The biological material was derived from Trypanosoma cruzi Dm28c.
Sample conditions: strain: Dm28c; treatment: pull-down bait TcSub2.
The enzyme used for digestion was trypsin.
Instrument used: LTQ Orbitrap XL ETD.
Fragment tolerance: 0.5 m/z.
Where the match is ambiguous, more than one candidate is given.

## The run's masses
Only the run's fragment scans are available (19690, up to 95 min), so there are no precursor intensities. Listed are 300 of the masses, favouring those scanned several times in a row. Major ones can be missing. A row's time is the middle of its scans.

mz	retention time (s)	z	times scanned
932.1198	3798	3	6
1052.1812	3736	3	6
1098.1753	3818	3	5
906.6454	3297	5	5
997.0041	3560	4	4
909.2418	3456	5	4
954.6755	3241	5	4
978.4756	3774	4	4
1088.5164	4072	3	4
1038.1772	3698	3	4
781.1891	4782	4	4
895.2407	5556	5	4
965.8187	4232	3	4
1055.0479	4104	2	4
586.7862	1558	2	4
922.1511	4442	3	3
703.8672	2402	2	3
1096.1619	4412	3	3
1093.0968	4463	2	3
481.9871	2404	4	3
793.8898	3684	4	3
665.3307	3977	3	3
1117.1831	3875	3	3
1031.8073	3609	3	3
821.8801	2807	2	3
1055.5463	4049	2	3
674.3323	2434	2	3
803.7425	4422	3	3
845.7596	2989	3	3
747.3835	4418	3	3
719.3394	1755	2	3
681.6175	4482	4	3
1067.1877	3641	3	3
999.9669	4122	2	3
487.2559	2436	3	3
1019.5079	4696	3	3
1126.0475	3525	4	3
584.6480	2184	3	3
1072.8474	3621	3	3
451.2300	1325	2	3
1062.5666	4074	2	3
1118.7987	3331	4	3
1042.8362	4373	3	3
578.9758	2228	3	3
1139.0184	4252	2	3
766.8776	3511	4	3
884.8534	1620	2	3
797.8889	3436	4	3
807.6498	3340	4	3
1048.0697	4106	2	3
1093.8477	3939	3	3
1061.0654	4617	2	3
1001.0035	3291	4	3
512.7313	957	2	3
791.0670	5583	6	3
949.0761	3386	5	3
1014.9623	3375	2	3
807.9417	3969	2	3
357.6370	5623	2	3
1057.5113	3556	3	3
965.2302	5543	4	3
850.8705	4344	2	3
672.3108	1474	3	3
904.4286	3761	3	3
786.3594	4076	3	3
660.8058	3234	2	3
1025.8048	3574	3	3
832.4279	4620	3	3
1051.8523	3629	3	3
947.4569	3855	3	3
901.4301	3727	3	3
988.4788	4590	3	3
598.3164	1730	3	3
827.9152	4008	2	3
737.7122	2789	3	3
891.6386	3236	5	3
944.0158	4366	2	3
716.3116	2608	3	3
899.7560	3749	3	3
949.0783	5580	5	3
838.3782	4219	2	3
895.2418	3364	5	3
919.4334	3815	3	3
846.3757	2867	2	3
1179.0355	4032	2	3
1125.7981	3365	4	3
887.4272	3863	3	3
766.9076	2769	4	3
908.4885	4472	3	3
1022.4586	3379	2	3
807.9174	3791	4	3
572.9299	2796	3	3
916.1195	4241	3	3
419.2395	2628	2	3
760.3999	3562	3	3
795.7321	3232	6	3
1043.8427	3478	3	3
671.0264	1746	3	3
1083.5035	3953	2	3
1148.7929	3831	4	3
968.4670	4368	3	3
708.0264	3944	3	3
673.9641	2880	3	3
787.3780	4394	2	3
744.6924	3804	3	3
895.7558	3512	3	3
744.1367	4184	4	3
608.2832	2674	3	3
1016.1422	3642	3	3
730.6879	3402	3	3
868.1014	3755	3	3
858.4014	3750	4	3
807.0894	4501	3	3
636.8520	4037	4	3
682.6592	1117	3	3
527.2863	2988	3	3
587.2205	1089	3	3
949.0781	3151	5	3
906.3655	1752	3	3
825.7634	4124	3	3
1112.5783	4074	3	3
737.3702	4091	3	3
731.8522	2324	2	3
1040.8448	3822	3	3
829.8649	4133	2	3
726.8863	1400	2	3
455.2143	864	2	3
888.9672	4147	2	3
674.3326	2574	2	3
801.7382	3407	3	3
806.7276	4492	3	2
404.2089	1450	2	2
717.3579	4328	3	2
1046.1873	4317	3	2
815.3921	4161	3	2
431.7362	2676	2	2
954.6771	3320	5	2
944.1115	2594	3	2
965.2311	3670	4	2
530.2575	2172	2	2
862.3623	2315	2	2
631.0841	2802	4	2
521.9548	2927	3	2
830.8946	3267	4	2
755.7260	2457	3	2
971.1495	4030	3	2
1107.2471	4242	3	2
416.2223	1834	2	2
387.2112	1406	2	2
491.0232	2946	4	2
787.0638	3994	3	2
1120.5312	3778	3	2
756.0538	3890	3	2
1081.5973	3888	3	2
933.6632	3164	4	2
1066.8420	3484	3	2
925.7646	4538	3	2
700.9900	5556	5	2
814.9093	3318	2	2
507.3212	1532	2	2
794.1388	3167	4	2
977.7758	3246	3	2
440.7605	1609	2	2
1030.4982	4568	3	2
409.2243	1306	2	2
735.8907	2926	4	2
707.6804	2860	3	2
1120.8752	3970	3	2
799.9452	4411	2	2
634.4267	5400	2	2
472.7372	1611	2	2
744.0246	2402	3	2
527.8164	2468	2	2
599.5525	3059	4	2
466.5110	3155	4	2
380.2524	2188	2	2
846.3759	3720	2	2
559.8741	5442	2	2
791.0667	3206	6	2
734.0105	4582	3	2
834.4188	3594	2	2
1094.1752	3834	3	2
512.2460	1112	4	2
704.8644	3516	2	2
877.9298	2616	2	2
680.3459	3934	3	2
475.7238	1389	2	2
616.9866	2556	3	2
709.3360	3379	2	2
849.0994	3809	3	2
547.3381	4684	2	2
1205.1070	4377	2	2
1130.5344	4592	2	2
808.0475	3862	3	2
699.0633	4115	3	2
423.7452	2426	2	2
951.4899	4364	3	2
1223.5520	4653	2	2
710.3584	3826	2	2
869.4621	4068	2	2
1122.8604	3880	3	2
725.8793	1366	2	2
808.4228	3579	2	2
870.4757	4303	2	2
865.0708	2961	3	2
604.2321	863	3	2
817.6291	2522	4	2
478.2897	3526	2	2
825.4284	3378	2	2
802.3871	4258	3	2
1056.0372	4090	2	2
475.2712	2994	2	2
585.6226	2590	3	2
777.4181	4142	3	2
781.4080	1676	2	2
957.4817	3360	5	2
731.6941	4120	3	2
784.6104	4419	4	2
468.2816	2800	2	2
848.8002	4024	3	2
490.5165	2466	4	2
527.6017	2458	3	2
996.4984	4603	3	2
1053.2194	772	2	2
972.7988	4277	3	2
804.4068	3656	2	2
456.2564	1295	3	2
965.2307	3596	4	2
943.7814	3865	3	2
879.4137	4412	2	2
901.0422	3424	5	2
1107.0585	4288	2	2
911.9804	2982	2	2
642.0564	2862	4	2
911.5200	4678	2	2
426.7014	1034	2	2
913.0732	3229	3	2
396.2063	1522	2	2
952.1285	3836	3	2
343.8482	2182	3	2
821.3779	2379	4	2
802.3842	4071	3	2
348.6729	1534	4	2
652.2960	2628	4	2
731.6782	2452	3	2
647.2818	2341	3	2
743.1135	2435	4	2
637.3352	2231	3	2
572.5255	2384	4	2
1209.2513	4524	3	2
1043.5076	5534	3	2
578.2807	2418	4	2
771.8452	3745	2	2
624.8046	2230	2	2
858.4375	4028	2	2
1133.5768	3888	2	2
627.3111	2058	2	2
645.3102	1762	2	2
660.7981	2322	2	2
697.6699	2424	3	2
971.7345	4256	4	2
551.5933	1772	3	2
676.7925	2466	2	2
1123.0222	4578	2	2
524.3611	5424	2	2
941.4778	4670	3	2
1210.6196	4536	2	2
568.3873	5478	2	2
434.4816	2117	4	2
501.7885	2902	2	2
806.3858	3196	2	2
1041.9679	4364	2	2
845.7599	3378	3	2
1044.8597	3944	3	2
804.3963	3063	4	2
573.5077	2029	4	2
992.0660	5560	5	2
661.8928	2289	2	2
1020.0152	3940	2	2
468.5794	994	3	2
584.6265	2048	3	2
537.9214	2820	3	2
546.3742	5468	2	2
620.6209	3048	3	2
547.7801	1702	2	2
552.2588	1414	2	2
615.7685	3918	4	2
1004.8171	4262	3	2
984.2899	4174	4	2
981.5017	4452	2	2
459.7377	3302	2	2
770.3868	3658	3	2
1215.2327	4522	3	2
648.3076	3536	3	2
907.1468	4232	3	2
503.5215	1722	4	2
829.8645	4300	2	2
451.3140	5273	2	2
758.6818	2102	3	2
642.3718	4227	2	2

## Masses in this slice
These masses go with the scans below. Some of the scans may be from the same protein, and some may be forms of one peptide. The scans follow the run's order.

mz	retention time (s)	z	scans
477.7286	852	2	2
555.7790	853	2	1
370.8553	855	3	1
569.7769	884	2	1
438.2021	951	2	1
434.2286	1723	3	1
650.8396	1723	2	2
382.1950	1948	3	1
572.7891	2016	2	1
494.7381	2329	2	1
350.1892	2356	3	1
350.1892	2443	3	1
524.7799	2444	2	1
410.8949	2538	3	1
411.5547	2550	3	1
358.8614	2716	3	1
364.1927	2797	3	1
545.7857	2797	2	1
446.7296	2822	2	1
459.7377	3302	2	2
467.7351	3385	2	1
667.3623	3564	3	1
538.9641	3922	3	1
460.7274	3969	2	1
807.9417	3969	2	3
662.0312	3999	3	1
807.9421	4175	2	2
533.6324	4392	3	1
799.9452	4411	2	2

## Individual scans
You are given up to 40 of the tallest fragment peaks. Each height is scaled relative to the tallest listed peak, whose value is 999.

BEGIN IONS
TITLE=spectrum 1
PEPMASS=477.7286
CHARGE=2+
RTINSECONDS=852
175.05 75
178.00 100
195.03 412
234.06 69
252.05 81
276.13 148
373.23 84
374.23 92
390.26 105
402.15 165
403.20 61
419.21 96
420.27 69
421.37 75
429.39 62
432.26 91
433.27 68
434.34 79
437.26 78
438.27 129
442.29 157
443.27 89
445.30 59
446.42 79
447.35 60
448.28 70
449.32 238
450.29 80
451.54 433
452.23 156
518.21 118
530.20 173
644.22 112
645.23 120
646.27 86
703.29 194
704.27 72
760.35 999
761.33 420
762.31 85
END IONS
Identified fragments: 175.05 is y1, 195.03 is b2, 234.06 is b3-H2O, 252.05 is b3, 276.13 is y2, 373.23 is y3-NH3, 390.26 is y3, 419.21 is b5-H2O, 437.26 is b5, 449.32 is y8++, 518.21 is y4, 646.27 is y5, 703.29 is y6, 704.27 is y6 isotope, 760.35 is y7, 761.33 is y7 isotope
Possible peptides: {"GHGGQQNTR": "99%"}

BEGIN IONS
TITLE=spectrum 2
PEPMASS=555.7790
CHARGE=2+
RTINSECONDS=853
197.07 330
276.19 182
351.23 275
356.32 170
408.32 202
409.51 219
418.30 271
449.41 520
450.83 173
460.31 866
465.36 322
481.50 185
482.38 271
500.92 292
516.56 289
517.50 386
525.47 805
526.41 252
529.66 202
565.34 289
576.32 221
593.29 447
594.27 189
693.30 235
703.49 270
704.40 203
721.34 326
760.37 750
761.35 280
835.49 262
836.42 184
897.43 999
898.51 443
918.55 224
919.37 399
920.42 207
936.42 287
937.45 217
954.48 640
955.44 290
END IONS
Compared with scan 1, the neutral mass is about 156.10 Da heavier. Shared peaks include that scan's y2, y7 and y8++. Moved by the same mass: that scan's b2 to 351.23 (b3 here), b3 to 408.32 (b4 here), b5 to 593.29 (b6 here).
Identified fragments: 197.07 is b2-NH3, 276.19 is y2, 351.23 is b3, 408.32 is b4, 418.30 is b8++, 449.41 is y8++, 465.36 is b5, 565.34 is a6, 576.32 is b6-NH3, 593.29 is b6, 594.27 is b6 isotope, 703.49 is y6 or b7-H2O, 721.34 is b7, 760.37 is y7, 761.35 is y7 isotope, 835.49 is b8, 897.43 is y8, 898.51 is y8 isotope, 936.42 is b9, 954.48 is y9, 955.44 is y9 isotope
Possible peptides: {"RGHGGQQNTR": "99%"}

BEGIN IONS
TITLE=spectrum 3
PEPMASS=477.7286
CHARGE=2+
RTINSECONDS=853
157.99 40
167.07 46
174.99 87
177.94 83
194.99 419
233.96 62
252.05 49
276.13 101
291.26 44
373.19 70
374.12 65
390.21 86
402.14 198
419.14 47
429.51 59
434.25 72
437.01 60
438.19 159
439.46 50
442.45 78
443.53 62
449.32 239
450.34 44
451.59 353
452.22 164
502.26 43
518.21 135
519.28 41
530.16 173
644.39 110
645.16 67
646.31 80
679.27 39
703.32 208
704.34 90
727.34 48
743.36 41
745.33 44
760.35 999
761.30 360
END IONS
The same precursor as scan 1 and at about the same time. The peaks in common include scan 1's y1, y2, y3, y4, y5, y6, y7 and y8++.
Identified fragments: 157.99 is y1-NH3, 167.07 is a2, 174.99 is y1, 194.99 is b2, 252.05 is b3, 276.13 is y2, 373.19 is y3-NH3, 390.21 is y3, 419.14 is b5-H2O, 449.32 is y8++, 518.21 is y4, 519.28 is y4 isotope, 646.31 is y5, 679.27 is b7, 703.32 is y6, 704.34 is y6 isotope, 743.36 is y7-NH3, 760.35 is y7, 761.30 is y7 isotope
Possible peptides: {"GHGGQQNTR": "99%"}

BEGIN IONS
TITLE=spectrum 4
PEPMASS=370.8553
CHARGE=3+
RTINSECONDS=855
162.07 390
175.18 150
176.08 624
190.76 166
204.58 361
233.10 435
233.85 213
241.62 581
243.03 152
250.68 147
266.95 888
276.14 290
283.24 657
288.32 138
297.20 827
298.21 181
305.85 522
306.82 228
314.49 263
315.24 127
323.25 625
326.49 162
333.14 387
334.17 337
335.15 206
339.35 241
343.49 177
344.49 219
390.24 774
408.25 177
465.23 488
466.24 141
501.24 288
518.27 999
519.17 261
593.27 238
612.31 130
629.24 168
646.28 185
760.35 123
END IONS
Same neutral mass as scan 2, in a different charge state and at about the same time. Shared peaks include that scan's b4, b5, b6, y2 and y7.
Identified fragments: 175.18 is y1, 176.08 is b3++, 204.58 is b4++, 233.10 is b5++, 276.14 is y2, 288.32 is b6-H2O++, 297.20 is b6++, 323.25 is a3, 333.14 is b3-H2O, 390.24 is y3, 408.25 is b4, 465.23 is b5, 466.24 is b5 isotope, 501.24 is y4-NH3, 518.27 is y4, 519.17 is y4 isotope, 593.27 is b6, 646.28 is y5, 760.35 is y7
Possible peptides: {"RGHGGQQNTR": "99%"}

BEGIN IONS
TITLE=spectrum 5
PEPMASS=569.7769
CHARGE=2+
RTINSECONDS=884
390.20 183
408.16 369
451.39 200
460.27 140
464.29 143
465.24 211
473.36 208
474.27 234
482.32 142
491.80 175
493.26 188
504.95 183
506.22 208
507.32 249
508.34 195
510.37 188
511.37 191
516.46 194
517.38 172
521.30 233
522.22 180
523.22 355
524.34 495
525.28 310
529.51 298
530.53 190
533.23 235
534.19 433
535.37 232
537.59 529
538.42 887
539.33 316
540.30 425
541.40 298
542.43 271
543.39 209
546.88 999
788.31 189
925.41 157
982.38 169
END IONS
Compared with scan 4, this peptide measures about 28.00 Da heavier. The peaks in common include scan 4's b4 and b5. Moved by the same mass: scan 4's y7 to 788.31.
Identified fragments: 390.20 is b4-H2O, 408.16 is b4, 465.24 is b5, 491.80 is y9++, 788.31 is y7, 925.41 is y8, 982.38 is y9
Possible peptides: {"RGHGGQQNT(fo)R": "70%"}

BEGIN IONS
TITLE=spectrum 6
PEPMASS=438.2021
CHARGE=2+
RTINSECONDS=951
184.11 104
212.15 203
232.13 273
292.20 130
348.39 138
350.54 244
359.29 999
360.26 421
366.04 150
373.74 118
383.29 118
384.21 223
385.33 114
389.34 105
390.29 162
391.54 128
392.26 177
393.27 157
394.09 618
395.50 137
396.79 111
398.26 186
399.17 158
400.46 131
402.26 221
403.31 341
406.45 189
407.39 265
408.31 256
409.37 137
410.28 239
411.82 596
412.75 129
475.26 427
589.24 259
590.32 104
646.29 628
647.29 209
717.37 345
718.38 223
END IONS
Identified fragments: 212.15 is b3-H2O, 232.13 is y2, 359.29 is y7++, 360.26 is y3, 384.21 is b5-NH3, 475.26 is y4, 589.24 is y5, 590.32 is y5 isotope, 646.29 is y6, 647.29 is y6 isotope, 717.37 is y7
Possible peptides: {"GTAGNDQGR": "99%"}

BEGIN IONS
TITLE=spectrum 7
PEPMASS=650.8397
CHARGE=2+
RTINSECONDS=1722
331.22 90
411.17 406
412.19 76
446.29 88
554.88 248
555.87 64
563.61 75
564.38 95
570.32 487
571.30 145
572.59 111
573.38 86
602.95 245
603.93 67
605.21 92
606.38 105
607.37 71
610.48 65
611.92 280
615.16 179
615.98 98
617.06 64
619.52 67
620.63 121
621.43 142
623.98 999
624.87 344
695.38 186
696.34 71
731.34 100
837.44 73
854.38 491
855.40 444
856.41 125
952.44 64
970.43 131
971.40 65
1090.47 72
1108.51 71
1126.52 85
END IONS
Identified fragments: 331.22 is y2, 446.29 is y3, 570.32 is b5, 571.30 is b5 isotope, 731.34 is y6, 837.44 is b8-H2O, 952.44 is b9-H2O, 970.43 is b9, 971.40 is b9 isotope, 1108.51 is b10-H2O, 1126.52 is b10
Possible peptides: {"RNALDLGDDRR": "98%"}

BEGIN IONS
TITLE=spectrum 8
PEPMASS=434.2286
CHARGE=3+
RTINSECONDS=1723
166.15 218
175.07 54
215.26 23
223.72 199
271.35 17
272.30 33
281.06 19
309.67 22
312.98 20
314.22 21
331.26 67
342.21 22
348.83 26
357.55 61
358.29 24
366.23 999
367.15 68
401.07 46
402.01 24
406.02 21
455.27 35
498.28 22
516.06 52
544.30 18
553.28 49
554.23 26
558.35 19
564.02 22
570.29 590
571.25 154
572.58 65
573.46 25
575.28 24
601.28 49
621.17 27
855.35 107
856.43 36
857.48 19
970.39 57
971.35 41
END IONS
Same neutral mass as scan 7, at another charge and at about the same time. Shared peaks include scan 7's b5, b9 and y2.
Identified fragments: 166.15 is y2++, 175.07 is y1, 223.72 is y3++, 309.67 is y5++, 331.26 is y2, 366.23 is y6++, 455.27 is b4, 553.28 is b5-NH3, 570.29 is b5, 571.25 is b5 isotope, 601.28 is y5-NH3, 855.35 is b8, 856.43 is b8 isotope, 970.39 is b9, 971.35 is b9 isotope
Possible peptides: {"RNALDLGDDRR": "99%"}

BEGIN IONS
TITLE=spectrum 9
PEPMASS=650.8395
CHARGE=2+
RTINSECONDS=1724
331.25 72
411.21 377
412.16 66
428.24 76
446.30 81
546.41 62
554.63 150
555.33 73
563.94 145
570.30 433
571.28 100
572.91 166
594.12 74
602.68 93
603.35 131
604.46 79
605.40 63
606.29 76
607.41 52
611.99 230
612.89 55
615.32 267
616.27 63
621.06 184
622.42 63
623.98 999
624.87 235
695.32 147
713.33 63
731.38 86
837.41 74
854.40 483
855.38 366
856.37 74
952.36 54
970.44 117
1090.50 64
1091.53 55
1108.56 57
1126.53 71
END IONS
The same precursor as scan 7 and at about the same time. Shared peaks include scan 7's b5, b9, y2, y3 and y6.
Identified fragments: 331.25 is y2, 446.30 is y3, 563.94 is b10++ or y10-H2O++, 570.30 is b5, 571.28 is b5 isotope, 572.91 is y10++, 713.33 is y6-H2O, 731.38 is y6, 837.41 is b8-H2O, 952.36 is b9-H2O, 970.44 is b9, 1108.56 is b10-H2O
Possible peptides: {"RNALDLGDDRR": "98%"}

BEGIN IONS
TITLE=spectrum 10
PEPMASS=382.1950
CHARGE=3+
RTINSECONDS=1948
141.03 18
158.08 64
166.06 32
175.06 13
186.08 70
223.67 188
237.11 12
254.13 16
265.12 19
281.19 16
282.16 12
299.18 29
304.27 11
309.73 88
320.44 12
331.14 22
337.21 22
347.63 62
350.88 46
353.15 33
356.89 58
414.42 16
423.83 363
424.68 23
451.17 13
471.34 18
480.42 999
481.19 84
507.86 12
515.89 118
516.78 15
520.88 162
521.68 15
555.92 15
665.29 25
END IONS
Compared with scan 8, the neutral mass is about 156.10 Da lighter. Shared peaks include scan 8's y2, y2++, y3++ and y5++. Shifted by that mass: scan 8's b4 to 299.18 (b3 here).
Identified fragments: 166.06 is y2++, 186.08 is b2, 223.67 is y3++, 299.18 is b3, 309.73 is y5++, 331.14 is y2, 423.83 is y7++, 480.42 is y8++, 515.89 is y9++
Possible peptides: {"NALDLGDDRR": "99%"}

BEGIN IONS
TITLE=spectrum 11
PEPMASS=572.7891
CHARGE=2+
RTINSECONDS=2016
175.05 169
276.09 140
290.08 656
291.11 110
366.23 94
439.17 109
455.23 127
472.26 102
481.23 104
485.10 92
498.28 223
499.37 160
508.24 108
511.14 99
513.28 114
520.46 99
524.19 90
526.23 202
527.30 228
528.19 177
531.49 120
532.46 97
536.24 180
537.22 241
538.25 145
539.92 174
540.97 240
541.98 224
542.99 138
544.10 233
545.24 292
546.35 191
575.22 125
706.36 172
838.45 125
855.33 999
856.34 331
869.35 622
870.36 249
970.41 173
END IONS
Relative to scan 8, this peptide measures about 156.10 Da lighter. Recurring here: scan 8's b4, b8, b9 and y1.
Identified fragments: 175.05 is y1, 290.08 is y2, 455.23 is b4, 575.22 is y5, 838.45 is b8-NH3, 855.33 is b8, 856.34 is b8 isotope, 970.41 is b9
Possible peptides: {"RNALDLGDDR": "65%"}

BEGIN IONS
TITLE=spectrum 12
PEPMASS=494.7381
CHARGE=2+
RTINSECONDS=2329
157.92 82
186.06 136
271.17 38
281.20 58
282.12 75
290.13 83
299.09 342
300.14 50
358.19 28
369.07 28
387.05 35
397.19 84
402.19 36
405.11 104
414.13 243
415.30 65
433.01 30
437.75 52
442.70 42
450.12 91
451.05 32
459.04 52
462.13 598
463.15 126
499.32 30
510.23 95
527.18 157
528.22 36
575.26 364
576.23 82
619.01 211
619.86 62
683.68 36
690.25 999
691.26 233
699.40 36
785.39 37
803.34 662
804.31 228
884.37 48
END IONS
Compared with scan 10, the neutral mass is about 156.10 Da lighter. Recurring here: that scan's b2 and b3. Shifted by that mass, divided by the ion's charge: that scan's y8++ to 402.19 (y7++ here), y9++ to 437.75 (y8++ here).
Identified fragments: 157.92 is a2 or y1-NH3, 186.06 is b2, 271.17 is a3, 281.20 is b3-H2O, 282.12 is b3-NH3, 290.13 is y2, 299.09 is b3, 387.05 is y3-H2O, 397.19 is b4-NH3, 402.19 is y7++, 405.11 is y3, 414.13 is b4, 415.30 is b4 isotope, 437.75 is y8++, 462.13 is y4, 463.15 is y4 isotope, 499.32 is a5, 510.23 is b5-NH3, 527.18 is b5, 528.22 is b5 isotope, 575.26 is y5, 576.23 is y5 isotope, 690.25 is y6, 691.26 is y6 isotope, 699.40 is b7, 785.39 is y7-H2O, 803.34 is y7, 804.31 is y7 isotope
Possible peptides: {"NALDLGDDR": "99%"}

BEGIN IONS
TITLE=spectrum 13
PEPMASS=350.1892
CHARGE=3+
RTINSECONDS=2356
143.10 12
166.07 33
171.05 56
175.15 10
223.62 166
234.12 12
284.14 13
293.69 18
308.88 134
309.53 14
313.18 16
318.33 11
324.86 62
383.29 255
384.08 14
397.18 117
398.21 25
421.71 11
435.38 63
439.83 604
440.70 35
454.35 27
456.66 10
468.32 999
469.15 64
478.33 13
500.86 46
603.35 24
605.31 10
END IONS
Identified fragments: 166.07 is y2++, 223.62 is y3++, 383.29 is y6++, 439.83 is y7++, 468.32 is y8++, 603.35 is b6
Possible peptides: {"LGIGFDDRR": "50%", "LGLGFDDRR": "50%"}

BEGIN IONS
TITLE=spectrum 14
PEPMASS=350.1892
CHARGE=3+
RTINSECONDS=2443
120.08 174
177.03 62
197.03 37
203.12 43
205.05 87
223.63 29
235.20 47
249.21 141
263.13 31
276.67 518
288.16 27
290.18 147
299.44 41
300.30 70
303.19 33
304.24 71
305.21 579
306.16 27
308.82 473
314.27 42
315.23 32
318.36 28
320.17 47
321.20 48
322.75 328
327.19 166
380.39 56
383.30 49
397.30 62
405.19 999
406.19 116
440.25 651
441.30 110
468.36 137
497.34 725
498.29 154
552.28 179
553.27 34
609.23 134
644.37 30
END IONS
Identified fragments: 120.08 is immonium F, 203.12 is y3++, 249.21 is b5++, 276.67 is y4++, 290.18 is y2, 305.21 is y5++, 322.75 is b6++, 327.19 is b3, 380.39 is b7++, 405.19 is y3, 406.19 is y3 isotope, 440.25 is b4, 441.30 is b4 isotope, 497.34 is b5, 498.29 is b5 isotope, 552.28 is y4, 553.27 is y4 isotope, 609.23 is y5, 644.37 is b6
Possible peptides: {"RLGIGFDDR": "50%", "RLGLGFDDR": "50%"}

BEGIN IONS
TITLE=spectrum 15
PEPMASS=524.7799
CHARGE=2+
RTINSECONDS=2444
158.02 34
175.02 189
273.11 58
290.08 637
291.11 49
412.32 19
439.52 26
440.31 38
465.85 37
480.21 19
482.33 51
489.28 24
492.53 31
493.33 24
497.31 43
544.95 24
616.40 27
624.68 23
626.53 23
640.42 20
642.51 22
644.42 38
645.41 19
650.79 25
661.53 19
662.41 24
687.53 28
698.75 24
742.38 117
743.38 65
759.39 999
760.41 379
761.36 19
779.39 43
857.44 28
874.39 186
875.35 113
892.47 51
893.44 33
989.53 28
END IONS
Identified fragments: 158.02 is y1-NH3, 175.02 is y1, 273.11 is y2-NH3, 290.08 is y2, 440.31 is b4, 480.21 is b5-NH3, 497.31 is b5, 616.40 is a6, 644.42 is b6, 645.41 is b6 isotope, 742.38 is b7-NH3, 743.38 is b7-NH3 isotope, 759.39 is b7, 760.41 is b7 isotope, 779.39 is y7, 857.44 is b8-NH3, 874.39 is b8, 875.35 is b8 isotope, 892.47 is y8, 893.44 is y8 isotope
Possible peptides: {"RLGIGFDDR": "50%", "RLGLGFDDR": "50%"}

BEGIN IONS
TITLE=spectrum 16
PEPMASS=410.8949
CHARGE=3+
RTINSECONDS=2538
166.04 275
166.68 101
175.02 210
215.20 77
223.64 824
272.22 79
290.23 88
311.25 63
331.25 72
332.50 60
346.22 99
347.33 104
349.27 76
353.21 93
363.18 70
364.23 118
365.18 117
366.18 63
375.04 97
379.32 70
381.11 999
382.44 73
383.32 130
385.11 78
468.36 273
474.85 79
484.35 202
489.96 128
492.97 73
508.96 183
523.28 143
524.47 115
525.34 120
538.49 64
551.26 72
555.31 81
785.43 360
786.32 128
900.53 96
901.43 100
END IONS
Identified fragments: 166.04 is y2++, 175.02 is y1, 223.64 is y3++, 331.25 is y2, 353.21 is b3, 383.32 is y6++, 468.36 is y8++, 523.28 is b5, 785.43 is b7, 786.32 is b7 isotope, 900.53 is b8
Possible peptides: {"(+26)-RLGIGFDDRR": "45%", "(+26)-RLGLGFDDRR": "45%"}

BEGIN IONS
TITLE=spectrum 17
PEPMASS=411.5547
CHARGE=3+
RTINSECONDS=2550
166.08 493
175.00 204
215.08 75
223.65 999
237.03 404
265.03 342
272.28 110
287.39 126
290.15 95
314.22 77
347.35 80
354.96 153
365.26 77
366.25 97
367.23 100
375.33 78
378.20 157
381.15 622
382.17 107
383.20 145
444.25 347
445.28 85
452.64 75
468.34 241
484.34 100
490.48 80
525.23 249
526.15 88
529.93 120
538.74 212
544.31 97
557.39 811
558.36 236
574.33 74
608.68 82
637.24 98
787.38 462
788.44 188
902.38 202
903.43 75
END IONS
Identified fragments: 166.08 is y2++, 175.00 is y1, 223.65 is y3++, 237.03 is y5+++, 314.22 is y2-NH3, 383.20 is y6++, 468.34 is y8++ or b4, 525.23 is b5, 526.15 is b5 isotope, 529.93 is b9++, 787.38 is b7, 788.44 is b7 isotope, 902.38 is b8, 903.43 is b8 isotope
Possible peptides: {"(fo)-RLGIGFDDRR": "30%", "(fo)-RLGLGFDDRR": "30%"}

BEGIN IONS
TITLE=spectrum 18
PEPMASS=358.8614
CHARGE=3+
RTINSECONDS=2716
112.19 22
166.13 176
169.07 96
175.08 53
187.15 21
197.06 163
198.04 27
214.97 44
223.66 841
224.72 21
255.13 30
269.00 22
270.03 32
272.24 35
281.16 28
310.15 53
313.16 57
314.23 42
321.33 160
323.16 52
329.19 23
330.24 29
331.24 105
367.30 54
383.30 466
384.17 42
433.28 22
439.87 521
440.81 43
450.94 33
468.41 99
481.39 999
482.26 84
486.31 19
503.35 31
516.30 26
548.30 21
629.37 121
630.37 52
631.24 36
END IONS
Identified fragments: 112.19 is a1, 166.13 is y2++, 169.07 is a2, 175.08 is y1, 197.06 is b2, 223.66 is y3++, 281.16 is y4++, 310.15 is b3, 313.16 is y2-H2O, 331.24 is y2, 367.30 is b4, 383.30 is y6++, 439.87 is y7++, 468.41 is y8++, 629.37 is b6, 630.37 is b6 isotope
Possible peptides: {"(+26)-LGIGFDDRR": "45%", "(+26)-LGLGFDDRR": "45%"}

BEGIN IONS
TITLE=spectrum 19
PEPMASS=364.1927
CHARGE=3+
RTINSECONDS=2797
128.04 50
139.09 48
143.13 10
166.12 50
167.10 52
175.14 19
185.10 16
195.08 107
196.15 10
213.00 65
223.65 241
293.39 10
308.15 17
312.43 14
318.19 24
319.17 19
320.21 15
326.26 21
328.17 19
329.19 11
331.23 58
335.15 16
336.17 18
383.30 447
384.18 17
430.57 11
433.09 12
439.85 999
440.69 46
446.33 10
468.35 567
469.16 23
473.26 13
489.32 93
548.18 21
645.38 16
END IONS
Identified fragments: 128.04 is a1, 166.12 is y2++, 195.08 is b2-H2O, 223.65 is y3++, 326.26 is b3, 331.23 is y2, 383.30 is b4 or y6++, 439.85 is y7++, 468.35 is y8++, 645.38 is b6
Possible peptides: {"(ac)-LGIGFDDRR": "45%", "(ac)-LGLGFDDRR": "45%"}

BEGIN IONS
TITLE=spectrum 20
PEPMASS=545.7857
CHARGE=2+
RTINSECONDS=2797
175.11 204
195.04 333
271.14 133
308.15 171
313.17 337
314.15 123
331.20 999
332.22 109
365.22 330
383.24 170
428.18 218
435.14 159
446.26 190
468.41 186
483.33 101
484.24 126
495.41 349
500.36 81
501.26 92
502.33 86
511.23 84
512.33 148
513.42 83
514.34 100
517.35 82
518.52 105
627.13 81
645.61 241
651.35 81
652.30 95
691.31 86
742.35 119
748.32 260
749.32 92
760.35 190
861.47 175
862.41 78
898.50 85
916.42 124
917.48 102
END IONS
Identified fragments: 175.11 is y1, 195.04 is b2-H2O, 308.15 is b3-H2O, 313.17 is y2-H2O, 331.20 is y2, 365.22 is b4-H2O, 383.24 is b4, 446.26 is y3, 468.41 is y8++, 512.33 is b5-H2O, 691.31 is y5-NH3, 742.35 is b7-H2O, 748.32 is y6-NH3, 749.32 is y6-NH3 isotope, 760.35 is b7, 898.50 is b8-H2O, 916.42 is b8
Possible peptides: {"(ac)-LGIGFDDRR": "45%", "(ac)-LGLGFDDRR": "45%"}

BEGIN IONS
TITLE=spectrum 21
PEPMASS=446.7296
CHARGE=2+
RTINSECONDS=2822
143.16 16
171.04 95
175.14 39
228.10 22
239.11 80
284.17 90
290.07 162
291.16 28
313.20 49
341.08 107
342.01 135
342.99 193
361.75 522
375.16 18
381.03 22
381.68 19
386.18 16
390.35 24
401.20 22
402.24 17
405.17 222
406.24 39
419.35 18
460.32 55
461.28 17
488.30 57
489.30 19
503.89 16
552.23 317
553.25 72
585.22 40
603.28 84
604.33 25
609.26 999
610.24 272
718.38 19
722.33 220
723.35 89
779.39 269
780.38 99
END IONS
Identified fragments: 171.04 is b2, 175.14 is y1, 284.17 is b3, 290.07 is y2, 313.20 is a4, 341.08 is b4, 361.75 is y6++, 390.35 is y7++, 405.17 is y3, 406.24 is y3 isotope, 460.32 is a5, 488.30 is b5, 489.30 is b5 isotope, 552.23 is y4, 553.25 is y4 isotope, 585.22 is b6-H2O, 603.28 is b6, 604.33 is b6 isotope, 609.26 is y5, 610.24 is y5 isotope, 718.38 is b7, 722.33 is y6, 723.35 is y6 isotope, 779.39 is y7, 780.38 is y7 isotope
Possible peptides: {"LGIGFDDR": "50%", "LGLGFDDR": "50%"}

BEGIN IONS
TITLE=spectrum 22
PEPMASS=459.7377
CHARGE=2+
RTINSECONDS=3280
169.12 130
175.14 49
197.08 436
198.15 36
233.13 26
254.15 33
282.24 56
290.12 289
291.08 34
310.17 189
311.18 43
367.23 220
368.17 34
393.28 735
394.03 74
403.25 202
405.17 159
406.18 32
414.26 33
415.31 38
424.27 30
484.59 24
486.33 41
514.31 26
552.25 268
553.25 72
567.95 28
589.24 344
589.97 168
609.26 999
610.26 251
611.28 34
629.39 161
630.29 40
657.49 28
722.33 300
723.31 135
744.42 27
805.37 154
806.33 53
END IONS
Identified fragments: none
Possible peptides: no confident match

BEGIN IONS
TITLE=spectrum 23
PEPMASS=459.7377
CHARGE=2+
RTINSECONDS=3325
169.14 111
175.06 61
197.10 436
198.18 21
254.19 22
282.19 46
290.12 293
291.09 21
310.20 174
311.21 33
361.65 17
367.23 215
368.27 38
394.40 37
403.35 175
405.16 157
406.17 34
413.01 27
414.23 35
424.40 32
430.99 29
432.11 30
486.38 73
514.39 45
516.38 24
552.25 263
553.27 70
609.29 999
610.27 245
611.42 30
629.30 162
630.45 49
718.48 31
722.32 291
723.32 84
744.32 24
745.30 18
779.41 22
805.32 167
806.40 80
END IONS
Identified fragments: 169.14 is a2, 175.06 is y1, 197.10 is b2, 282.19 is a3, 290.12 is y2, 310.20 is b3, 367.23 is b4, 368.27 is b4 isotope, 405.16 is y3, 406.17 is y3 isotope, 486.38 is a5, 514.39 is b5, 552.25 is y4, 553.27 is y4 isotope, 609.29 is y5, 610.27 is y5 isotope, 629.30 is b6, 630.45 is b6 isotope, 722.32 is y6, 723.32 is y6 isotope, 744.32 is b7, 779.41 is y7
Possible peptides: {"(+26)-LGIGFDDR": "45%", "(+26)-LGLGFDDR": "45%"}

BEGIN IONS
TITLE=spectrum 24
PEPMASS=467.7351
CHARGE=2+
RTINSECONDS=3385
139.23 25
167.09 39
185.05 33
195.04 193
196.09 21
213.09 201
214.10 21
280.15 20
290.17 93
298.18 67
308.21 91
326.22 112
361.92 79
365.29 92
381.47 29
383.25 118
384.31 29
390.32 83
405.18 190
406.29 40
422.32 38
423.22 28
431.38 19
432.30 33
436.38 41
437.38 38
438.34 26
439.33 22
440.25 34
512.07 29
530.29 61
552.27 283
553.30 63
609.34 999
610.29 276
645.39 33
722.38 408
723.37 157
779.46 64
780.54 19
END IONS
Identified fragments: 185.05 is a2, 195.04 is b2-H2O, 213.09 is b2, 290.17 is y2, 298.18 is a3, 308.21 is b3-H2O, 326.22 is b3, 365.29 is b4-H2O, 383.25 is b4, 384.31 is b4 isotope, 390.32 is y7++, 405.18 is y3, 406.29 is y3 isotope, 530.29 is b5, 552.27 is y4, 553.30 is y4 isotope, 609.34 is y5, 610.29 is y5 isotope, 645.39 is b6, 722.38 is y6, 723.37 is y6 isotope, 779.46 is y7, 780.54 is y7 isotope
Possible peptides: {"(ac)-LGIGFDDR": "40%", "(ac)-LGLGFDDR": "40%"}

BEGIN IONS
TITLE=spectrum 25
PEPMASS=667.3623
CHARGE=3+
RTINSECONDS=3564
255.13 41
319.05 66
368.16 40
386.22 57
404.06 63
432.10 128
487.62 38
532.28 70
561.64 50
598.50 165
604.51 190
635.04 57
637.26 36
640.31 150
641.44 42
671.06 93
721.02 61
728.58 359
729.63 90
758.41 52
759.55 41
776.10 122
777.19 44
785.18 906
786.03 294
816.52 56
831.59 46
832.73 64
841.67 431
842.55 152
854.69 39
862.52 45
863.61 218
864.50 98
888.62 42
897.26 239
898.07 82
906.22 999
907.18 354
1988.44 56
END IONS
Identified fragments: 319.05 is b2, 386.22 is y3-H2O, 432.10 is b3, 487.62 is y8++, 532.28 is y4, 561.64 is y14+++, 598.50 is y15-H2O+++, 604.51 is y15+++, 671.06 is y11++, 728.58 is y12++, 758.41 is y6, 776.10 is y13-H2O++, 785.18 is y13++, 816.52 is b6, 841.67 is y14++, 854.69 is b14-H2O++, 863.61 is b14++, 897.26 is y15-H2O++, 906.22 is y15++
Possible peptides: {"(ac)-M(ox)EIIDRPLSELIKEQK": "99%"}

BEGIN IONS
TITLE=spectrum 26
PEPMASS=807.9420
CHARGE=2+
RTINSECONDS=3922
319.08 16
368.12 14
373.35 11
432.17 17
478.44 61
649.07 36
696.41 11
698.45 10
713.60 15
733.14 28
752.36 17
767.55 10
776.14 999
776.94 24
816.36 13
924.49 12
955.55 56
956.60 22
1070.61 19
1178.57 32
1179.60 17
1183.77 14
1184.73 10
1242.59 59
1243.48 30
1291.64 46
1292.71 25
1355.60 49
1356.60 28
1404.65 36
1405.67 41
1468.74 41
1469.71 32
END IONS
Against scan 25, this peptide measures about 385.20 Da lighter. Shared peaks include that scan's b2, b3 and b6. Shifted by that mass, divided by the ion's charge: that scan's y6 to 373.35 (y3 here), y11++ to 478.44 (y8++ here), y14++ to 649.07 (y11++ here).
Identified fragments: 319.08 is b2, 373.35 is y3, 432.17 is b3, 478.44 is y8++, 649.07 is y11++, 816.36 is b6, 955.55 is y8, 956.60 is y8 isotope, 1242.59 is b10, 1243.48 is b10 isotope, 1355.60 is b11, 1356.60 is b11 isotope, 1468.74 is b12, 1469.71 is b12 isotope
Possible peptides: {"(ac)-M(ox)EIIDRPLSELIK": "99%"}

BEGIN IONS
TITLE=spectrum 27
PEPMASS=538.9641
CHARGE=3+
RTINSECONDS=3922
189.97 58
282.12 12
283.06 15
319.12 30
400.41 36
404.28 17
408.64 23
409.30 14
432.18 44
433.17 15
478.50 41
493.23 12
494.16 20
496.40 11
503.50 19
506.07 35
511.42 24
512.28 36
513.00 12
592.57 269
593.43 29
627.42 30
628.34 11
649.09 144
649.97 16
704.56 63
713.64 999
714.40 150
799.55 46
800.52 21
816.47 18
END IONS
Same neutral mass as scan 26, at another charge and at about the same time. Shared peaks include scan 26's b2, b3, b6, y8++ and y11++.
Identified fragments: 189.97 is b1, 319.12 is b2, 400.41 is y7++, 408.64 is b6++, 432.18 is b3, 433.17 is b3 isotope, 478.50 is y8++, 592.57 is y10++, 649.09 is y11++, 704.56 is y12-H2O++, 713.64 is y12++, 799.55 is y7, 800.52 is y7 isotope, 816.47 is b6
Possible peptides: {"(ac)-M(ox)EIIDRPLSELIK": "90%"}

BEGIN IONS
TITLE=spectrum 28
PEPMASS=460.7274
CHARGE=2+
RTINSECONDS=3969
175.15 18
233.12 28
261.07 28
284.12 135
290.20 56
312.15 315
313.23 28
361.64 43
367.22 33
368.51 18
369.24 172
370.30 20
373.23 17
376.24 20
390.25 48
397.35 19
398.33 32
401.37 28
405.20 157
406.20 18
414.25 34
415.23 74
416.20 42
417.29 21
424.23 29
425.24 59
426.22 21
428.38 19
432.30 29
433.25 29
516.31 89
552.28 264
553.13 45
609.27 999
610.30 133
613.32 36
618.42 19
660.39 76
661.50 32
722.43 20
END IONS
Identified fragments: 175.15 is y1, 284.12 is a3, 290.20 is y2, 312.15 is b3, 369.24 is b4, 370.30 is b4 isotope, 390.25 is y7++, 405.20 is y3, 406.20 is y3 isotope, 516.31 is b5, 552.28 is y4, 553.13 is y4 isotope, 609.27 is y5, 610.30 is y5 isotope, 613.32 is b6-H2O, 722.43 is y6
Possible peptides: {"(fo)-LGIGFDDR": "45%", "(fo)-LGLGFDDR": "45%"}

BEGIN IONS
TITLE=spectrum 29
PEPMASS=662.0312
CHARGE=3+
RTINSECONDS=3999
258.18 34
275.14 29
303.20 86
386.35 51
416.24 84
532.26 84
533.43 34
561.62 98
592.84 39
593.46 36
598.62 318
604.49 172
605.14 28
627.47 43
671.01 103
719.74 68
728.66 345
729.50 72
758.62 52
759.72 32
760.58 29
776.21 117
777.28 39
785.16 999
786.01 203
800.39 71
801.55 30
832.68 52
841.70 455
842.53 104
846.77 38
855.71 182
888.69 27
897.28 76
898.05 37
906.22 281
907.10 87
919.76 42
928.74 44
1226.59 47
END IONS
Against scan 25, this peptide measures about 15.99 Da lighter. Recurring here: that scan's y6, y11++, y12++, y13++, y14++, y14+++, y15++ and y15+++. Shifted by that mass, divided by the ion's charge: that scan's b2 to 303.20, b3 to 416.24, b6 to 800.39, b14++ to 855.71.
Identified fragments: 258.18 is y2-NH3, 303.20 is b2, 386.35 is y3-H2O, 416.24 is b3, 532.26 is y4, 533.43 is y4 isotope, 561.62 is y14+++, 592.84 is y10++, 598.62 is y15-H2O+++, 604.49 is y15+++, 627.47 is y5-H2O, 671.01 is y11++, 728.66 is y12++, 758.62 is y6, 759.72 is y6 isotope, 776.21 is y13-H2O++, 785.16 is y13++, 800.39 is b6, 801.55 is b6 isotope, 832.68 is y14-H2O++, 841.70 is y14++, 855.71 is b14++, 906.22 is y15++, 919.76 is b15++, 1226.59 is b10
Possible peptides: {"(ac)-MEIIDRPLSELIKEQK": "99%"}

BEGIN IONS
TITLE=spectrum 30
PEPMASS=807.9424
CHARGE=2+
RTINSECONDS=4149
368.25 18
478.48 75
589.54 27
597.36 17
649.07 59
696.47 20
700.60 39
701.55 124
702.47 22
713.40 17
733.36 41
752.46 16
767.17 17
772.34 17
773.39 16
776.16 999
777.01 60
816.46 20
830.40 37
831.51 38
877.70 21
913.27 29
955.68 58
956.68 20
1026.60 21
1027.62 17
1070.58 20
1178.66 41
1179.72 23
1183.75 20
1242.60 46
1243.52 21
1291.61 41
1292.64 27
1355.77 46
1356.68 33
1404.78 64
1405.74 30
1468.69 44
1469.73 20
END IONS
The same neutral mass as scan 27, at another charge, but 4 min later. Recurring here: that scan's b6, y8++ and y11++.
Identified fragments: 478.48 is y8++, 589.54 is y5, 649.07 is y11++, 816.46 is b6, 955.68 is y8, 956.68 is y8 isotope, 1026.60 is b8, 1027.62 is b8 isotope, 1183.75 is y10, 1242.60 is b10, 1243.52 is b10 isotope, 1355.77 is b11, 1356.68 is b11 isotope, 1468.69 is b12, 1469.73 is b12 isotope
Possible peptides: {"(ac)-M(ox)EIIDRPLSELIK": "99%"}

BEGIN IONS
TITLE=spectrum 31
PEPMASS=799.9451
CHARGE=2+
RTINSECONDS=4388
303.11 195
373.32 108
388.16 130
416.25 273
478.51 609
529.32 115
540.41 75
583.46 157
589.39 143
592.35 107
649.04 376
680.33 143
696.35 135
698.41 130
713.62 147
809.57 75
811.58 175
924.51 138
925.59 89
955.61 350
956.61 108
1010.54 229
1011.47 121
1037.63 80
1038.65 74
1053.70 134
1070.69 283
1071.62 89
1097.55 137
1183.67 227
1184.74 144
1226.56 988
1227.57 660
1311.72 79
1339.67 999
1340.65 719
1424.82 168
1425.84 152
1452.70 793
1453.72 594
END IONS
Against scan 26, the neutral mass is about 15.99 Da lighter. Recurring here: that scan's y3, y8, y8++ and y11++. Shifted by that mass: scan 26's b2 to 303.11, b3 to 416.25, b10 to 1226.56, b11 to 1339.67, b12 to 1452.70.
Identified fragments: 303.11 is b2, 373.32 is y3, 388.16 is a3, 416.25 is b3, 478.51 is y8++, 529.32 is b4, 540.41 is b9-H2O++, 583.46 is y10-H2O++, 589.39 is y5, 592.35 is y10++, 649.04 is y11++, 713.62 is y12++, 955.61 is y8, 956.61 is y8 isotope, 1010.54 is b8, 1011.47 is b8 isotope, 1070.69 is y9, 1071.62 is y9 isotope, 1097.55 is b9, 1183.67 is y10, 1184.74 is y10 isotope, 1226.56 is b10, 1227.57 is b10 isotope, 1311.72 is a11, 1339.67 is b11, 1340.65 is b11 isotope, 1424.82 is a12, 1425.84 is y12, 1452.70 is b12, 1453.72 is b12 isotope
Possible peptides: {"(ac)-MEIIDRPLSELIK": "98%"}

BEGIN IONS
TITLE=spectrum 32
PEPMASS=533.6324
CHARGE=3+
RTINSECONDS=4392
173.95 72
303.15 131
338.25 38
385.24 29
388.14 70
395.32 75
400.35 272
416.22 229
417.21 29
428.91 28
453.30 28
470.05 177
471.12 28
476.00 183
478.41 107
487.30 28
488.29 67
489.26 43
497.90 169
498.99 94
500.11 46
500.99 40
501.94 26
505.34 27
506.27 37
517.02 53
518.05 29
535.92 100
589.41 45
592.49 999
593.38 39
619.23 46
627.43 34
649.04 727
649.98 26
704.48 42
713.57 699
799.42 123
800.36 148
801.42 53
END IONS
Same neutral mass as scan 31, at another charge and at about the same time. Shared peaks include that scan's b2, b3, y5, y8++, y10++, y11++ and y12++.
Identified fragments: 173.95 is b1, 303.15 is b2, 388.14 is a3, 400.35 is y7++, 416.22 is b3, 417.21 is b3 isotope, 470.05 is y12-H2O+++ or y8-NH3++, 476.00 is y12+++, 478.41 is y8++, 535.92 is y9++, 589.41 is y5, 592.49 is y10++, 649.04 is y11++, 713.57 is y12++, 799.42 is y7, 800.36 is b6, 801.42 is b6 isotope
Possible peptides: {"(ac)-MEIIDRPLSELIK": "99%"}

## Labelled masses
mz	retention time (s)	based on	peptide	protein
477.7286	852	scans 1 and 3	GHGGQQNTR	Uncharacterized protein (A0A2V2VKB0)
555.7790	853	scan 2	RGHGGQQNTR	Uncharacterized protein (A0A2V2VKB0)
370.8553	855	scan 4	RGHGGQQNTR	Uncharacterized protein (A0A2V2VKB0)
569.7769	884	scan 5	RGHGGQQNT(fo)R (uncertain)	Uncharacterized protein (A0A2V2VKB0), if the peptide is right
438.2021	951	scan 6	GTAGNDQGR	Uncharacterized protein (A0A2V2VKB0)
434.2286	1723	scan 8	RNALDLGDDRR	Uncharacterized protein (A0A2V2VKB0)
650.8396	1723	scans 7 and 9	RNALDLGDDRR	Uncharacterized protein (A0A2V2VKB0)
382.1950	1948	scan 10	NALDLGDDRR	Uncharacterized protein (A0A2V2VKB0)
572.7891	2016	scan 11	RNALDLGDDR (uncertain)	Uncharacterized protein (A0A2V2VKB0), if the peptide is right
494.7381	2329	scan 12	NALDLGDDR	Uncharacterized protein (A0A2V2VKB0)
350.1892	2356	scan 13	LGIGFDDRR (I or L uncertain)	Uncharacterized protein (A0A2V2VKB0)
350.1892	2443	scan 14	RLGIGFDDR (I or L uncertain)	Uncharacterized protein (A0A2V2VKB0)
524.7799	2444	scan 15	RLGIGFDDR (I or L uncertain)	Uncharacterized protein (A0A2V2VKB0)
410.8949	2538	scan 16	(+26)-RLGIGFDDRR (I or L uncertain)	Uncharacterized protein (A0A2V2VKB0)
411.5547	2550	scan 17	(fo)-RLGIGFDDRR (only a guess)	Uncharacterized protein (A0A2V2VKB0), if the peptide is right
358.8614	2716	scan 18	(+26)-LGIGFDDRR (I or L uncertain)	Uncharacterized protein (A0A2V2VKB0)
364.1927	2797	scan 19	(ac)-LGIGFDDRR (I or L uncertain)	Uncharacterized protein (A0A2V2VKB0)
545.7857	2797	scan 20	(ac)-LGIGFDDRR (I or L uncertain)	Uncharacterized protein (A0A2V2VKB0)
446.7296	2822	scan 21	LGIGFDDR (I or L uncertain)	Uncharacterized protein (A0A2V2VKB0)
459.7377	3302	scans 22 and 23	(+26)-LGIGFDDR (I or L uncertain)	Uncharacterized protein (A0A2V2VKB0)
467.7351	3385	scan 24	(ac)-LGIGFDDR (only a guess)	Uncharacterized protein (A0A2V2VKB0), if the peptide is right
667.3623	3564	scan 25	(ac)-M(ox)EIIDRPLSELIKEQK	Uncharacterized protein (A0A2V2VKB0)
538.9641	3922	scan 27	(ac)-M(ox)EIIDRPLSELIK	Uncharacterized protein (A0A2V2VKB0)
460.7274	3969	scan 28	(fo)-LGIGFDDR (I or L uncertain)	Uncharacterized protein (A0A2V2VKB0)
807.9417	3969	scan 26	(ac)-M(ox)EIIDRPLSELIK	Uncharacterized protein (A0A2V2VKB0)
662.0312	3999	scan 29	(ac)-MEIIDRPLSELIKEQK	Uncharacterized protein (A0A2V2VKB0)
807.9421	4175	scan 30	(ac)-M(ox)EIIDRPLSELIK	Uncharacterized protein (A0A2V2VKB0)
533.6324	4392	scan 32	(ac)-MEIIDRPLSELIK	Uncharacterized protein (A0A2V2VKB0)
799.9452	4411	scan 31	(ac)-MEIIDRPLSELIK	Uncharacterized protein (A0A2V2VKB0)

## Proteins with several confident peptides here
- Scans 1, 2, 3, 4, 6, 7, 8, 9, 10, 12, 13, 14, 15, 16, 18, 19, 20, 21, 23, 25, 26, 27, 28, 29, 30, 31 and 32: 12 peptides of Uncharacterized protein (C4B63_20g45, A0A2V2VKB0). These scans cover residues 1-16, 26-35, 57-65, 82-91 and 100-110 of its 152 residues. Scans 5, 11, 17 and 24 may belong here too.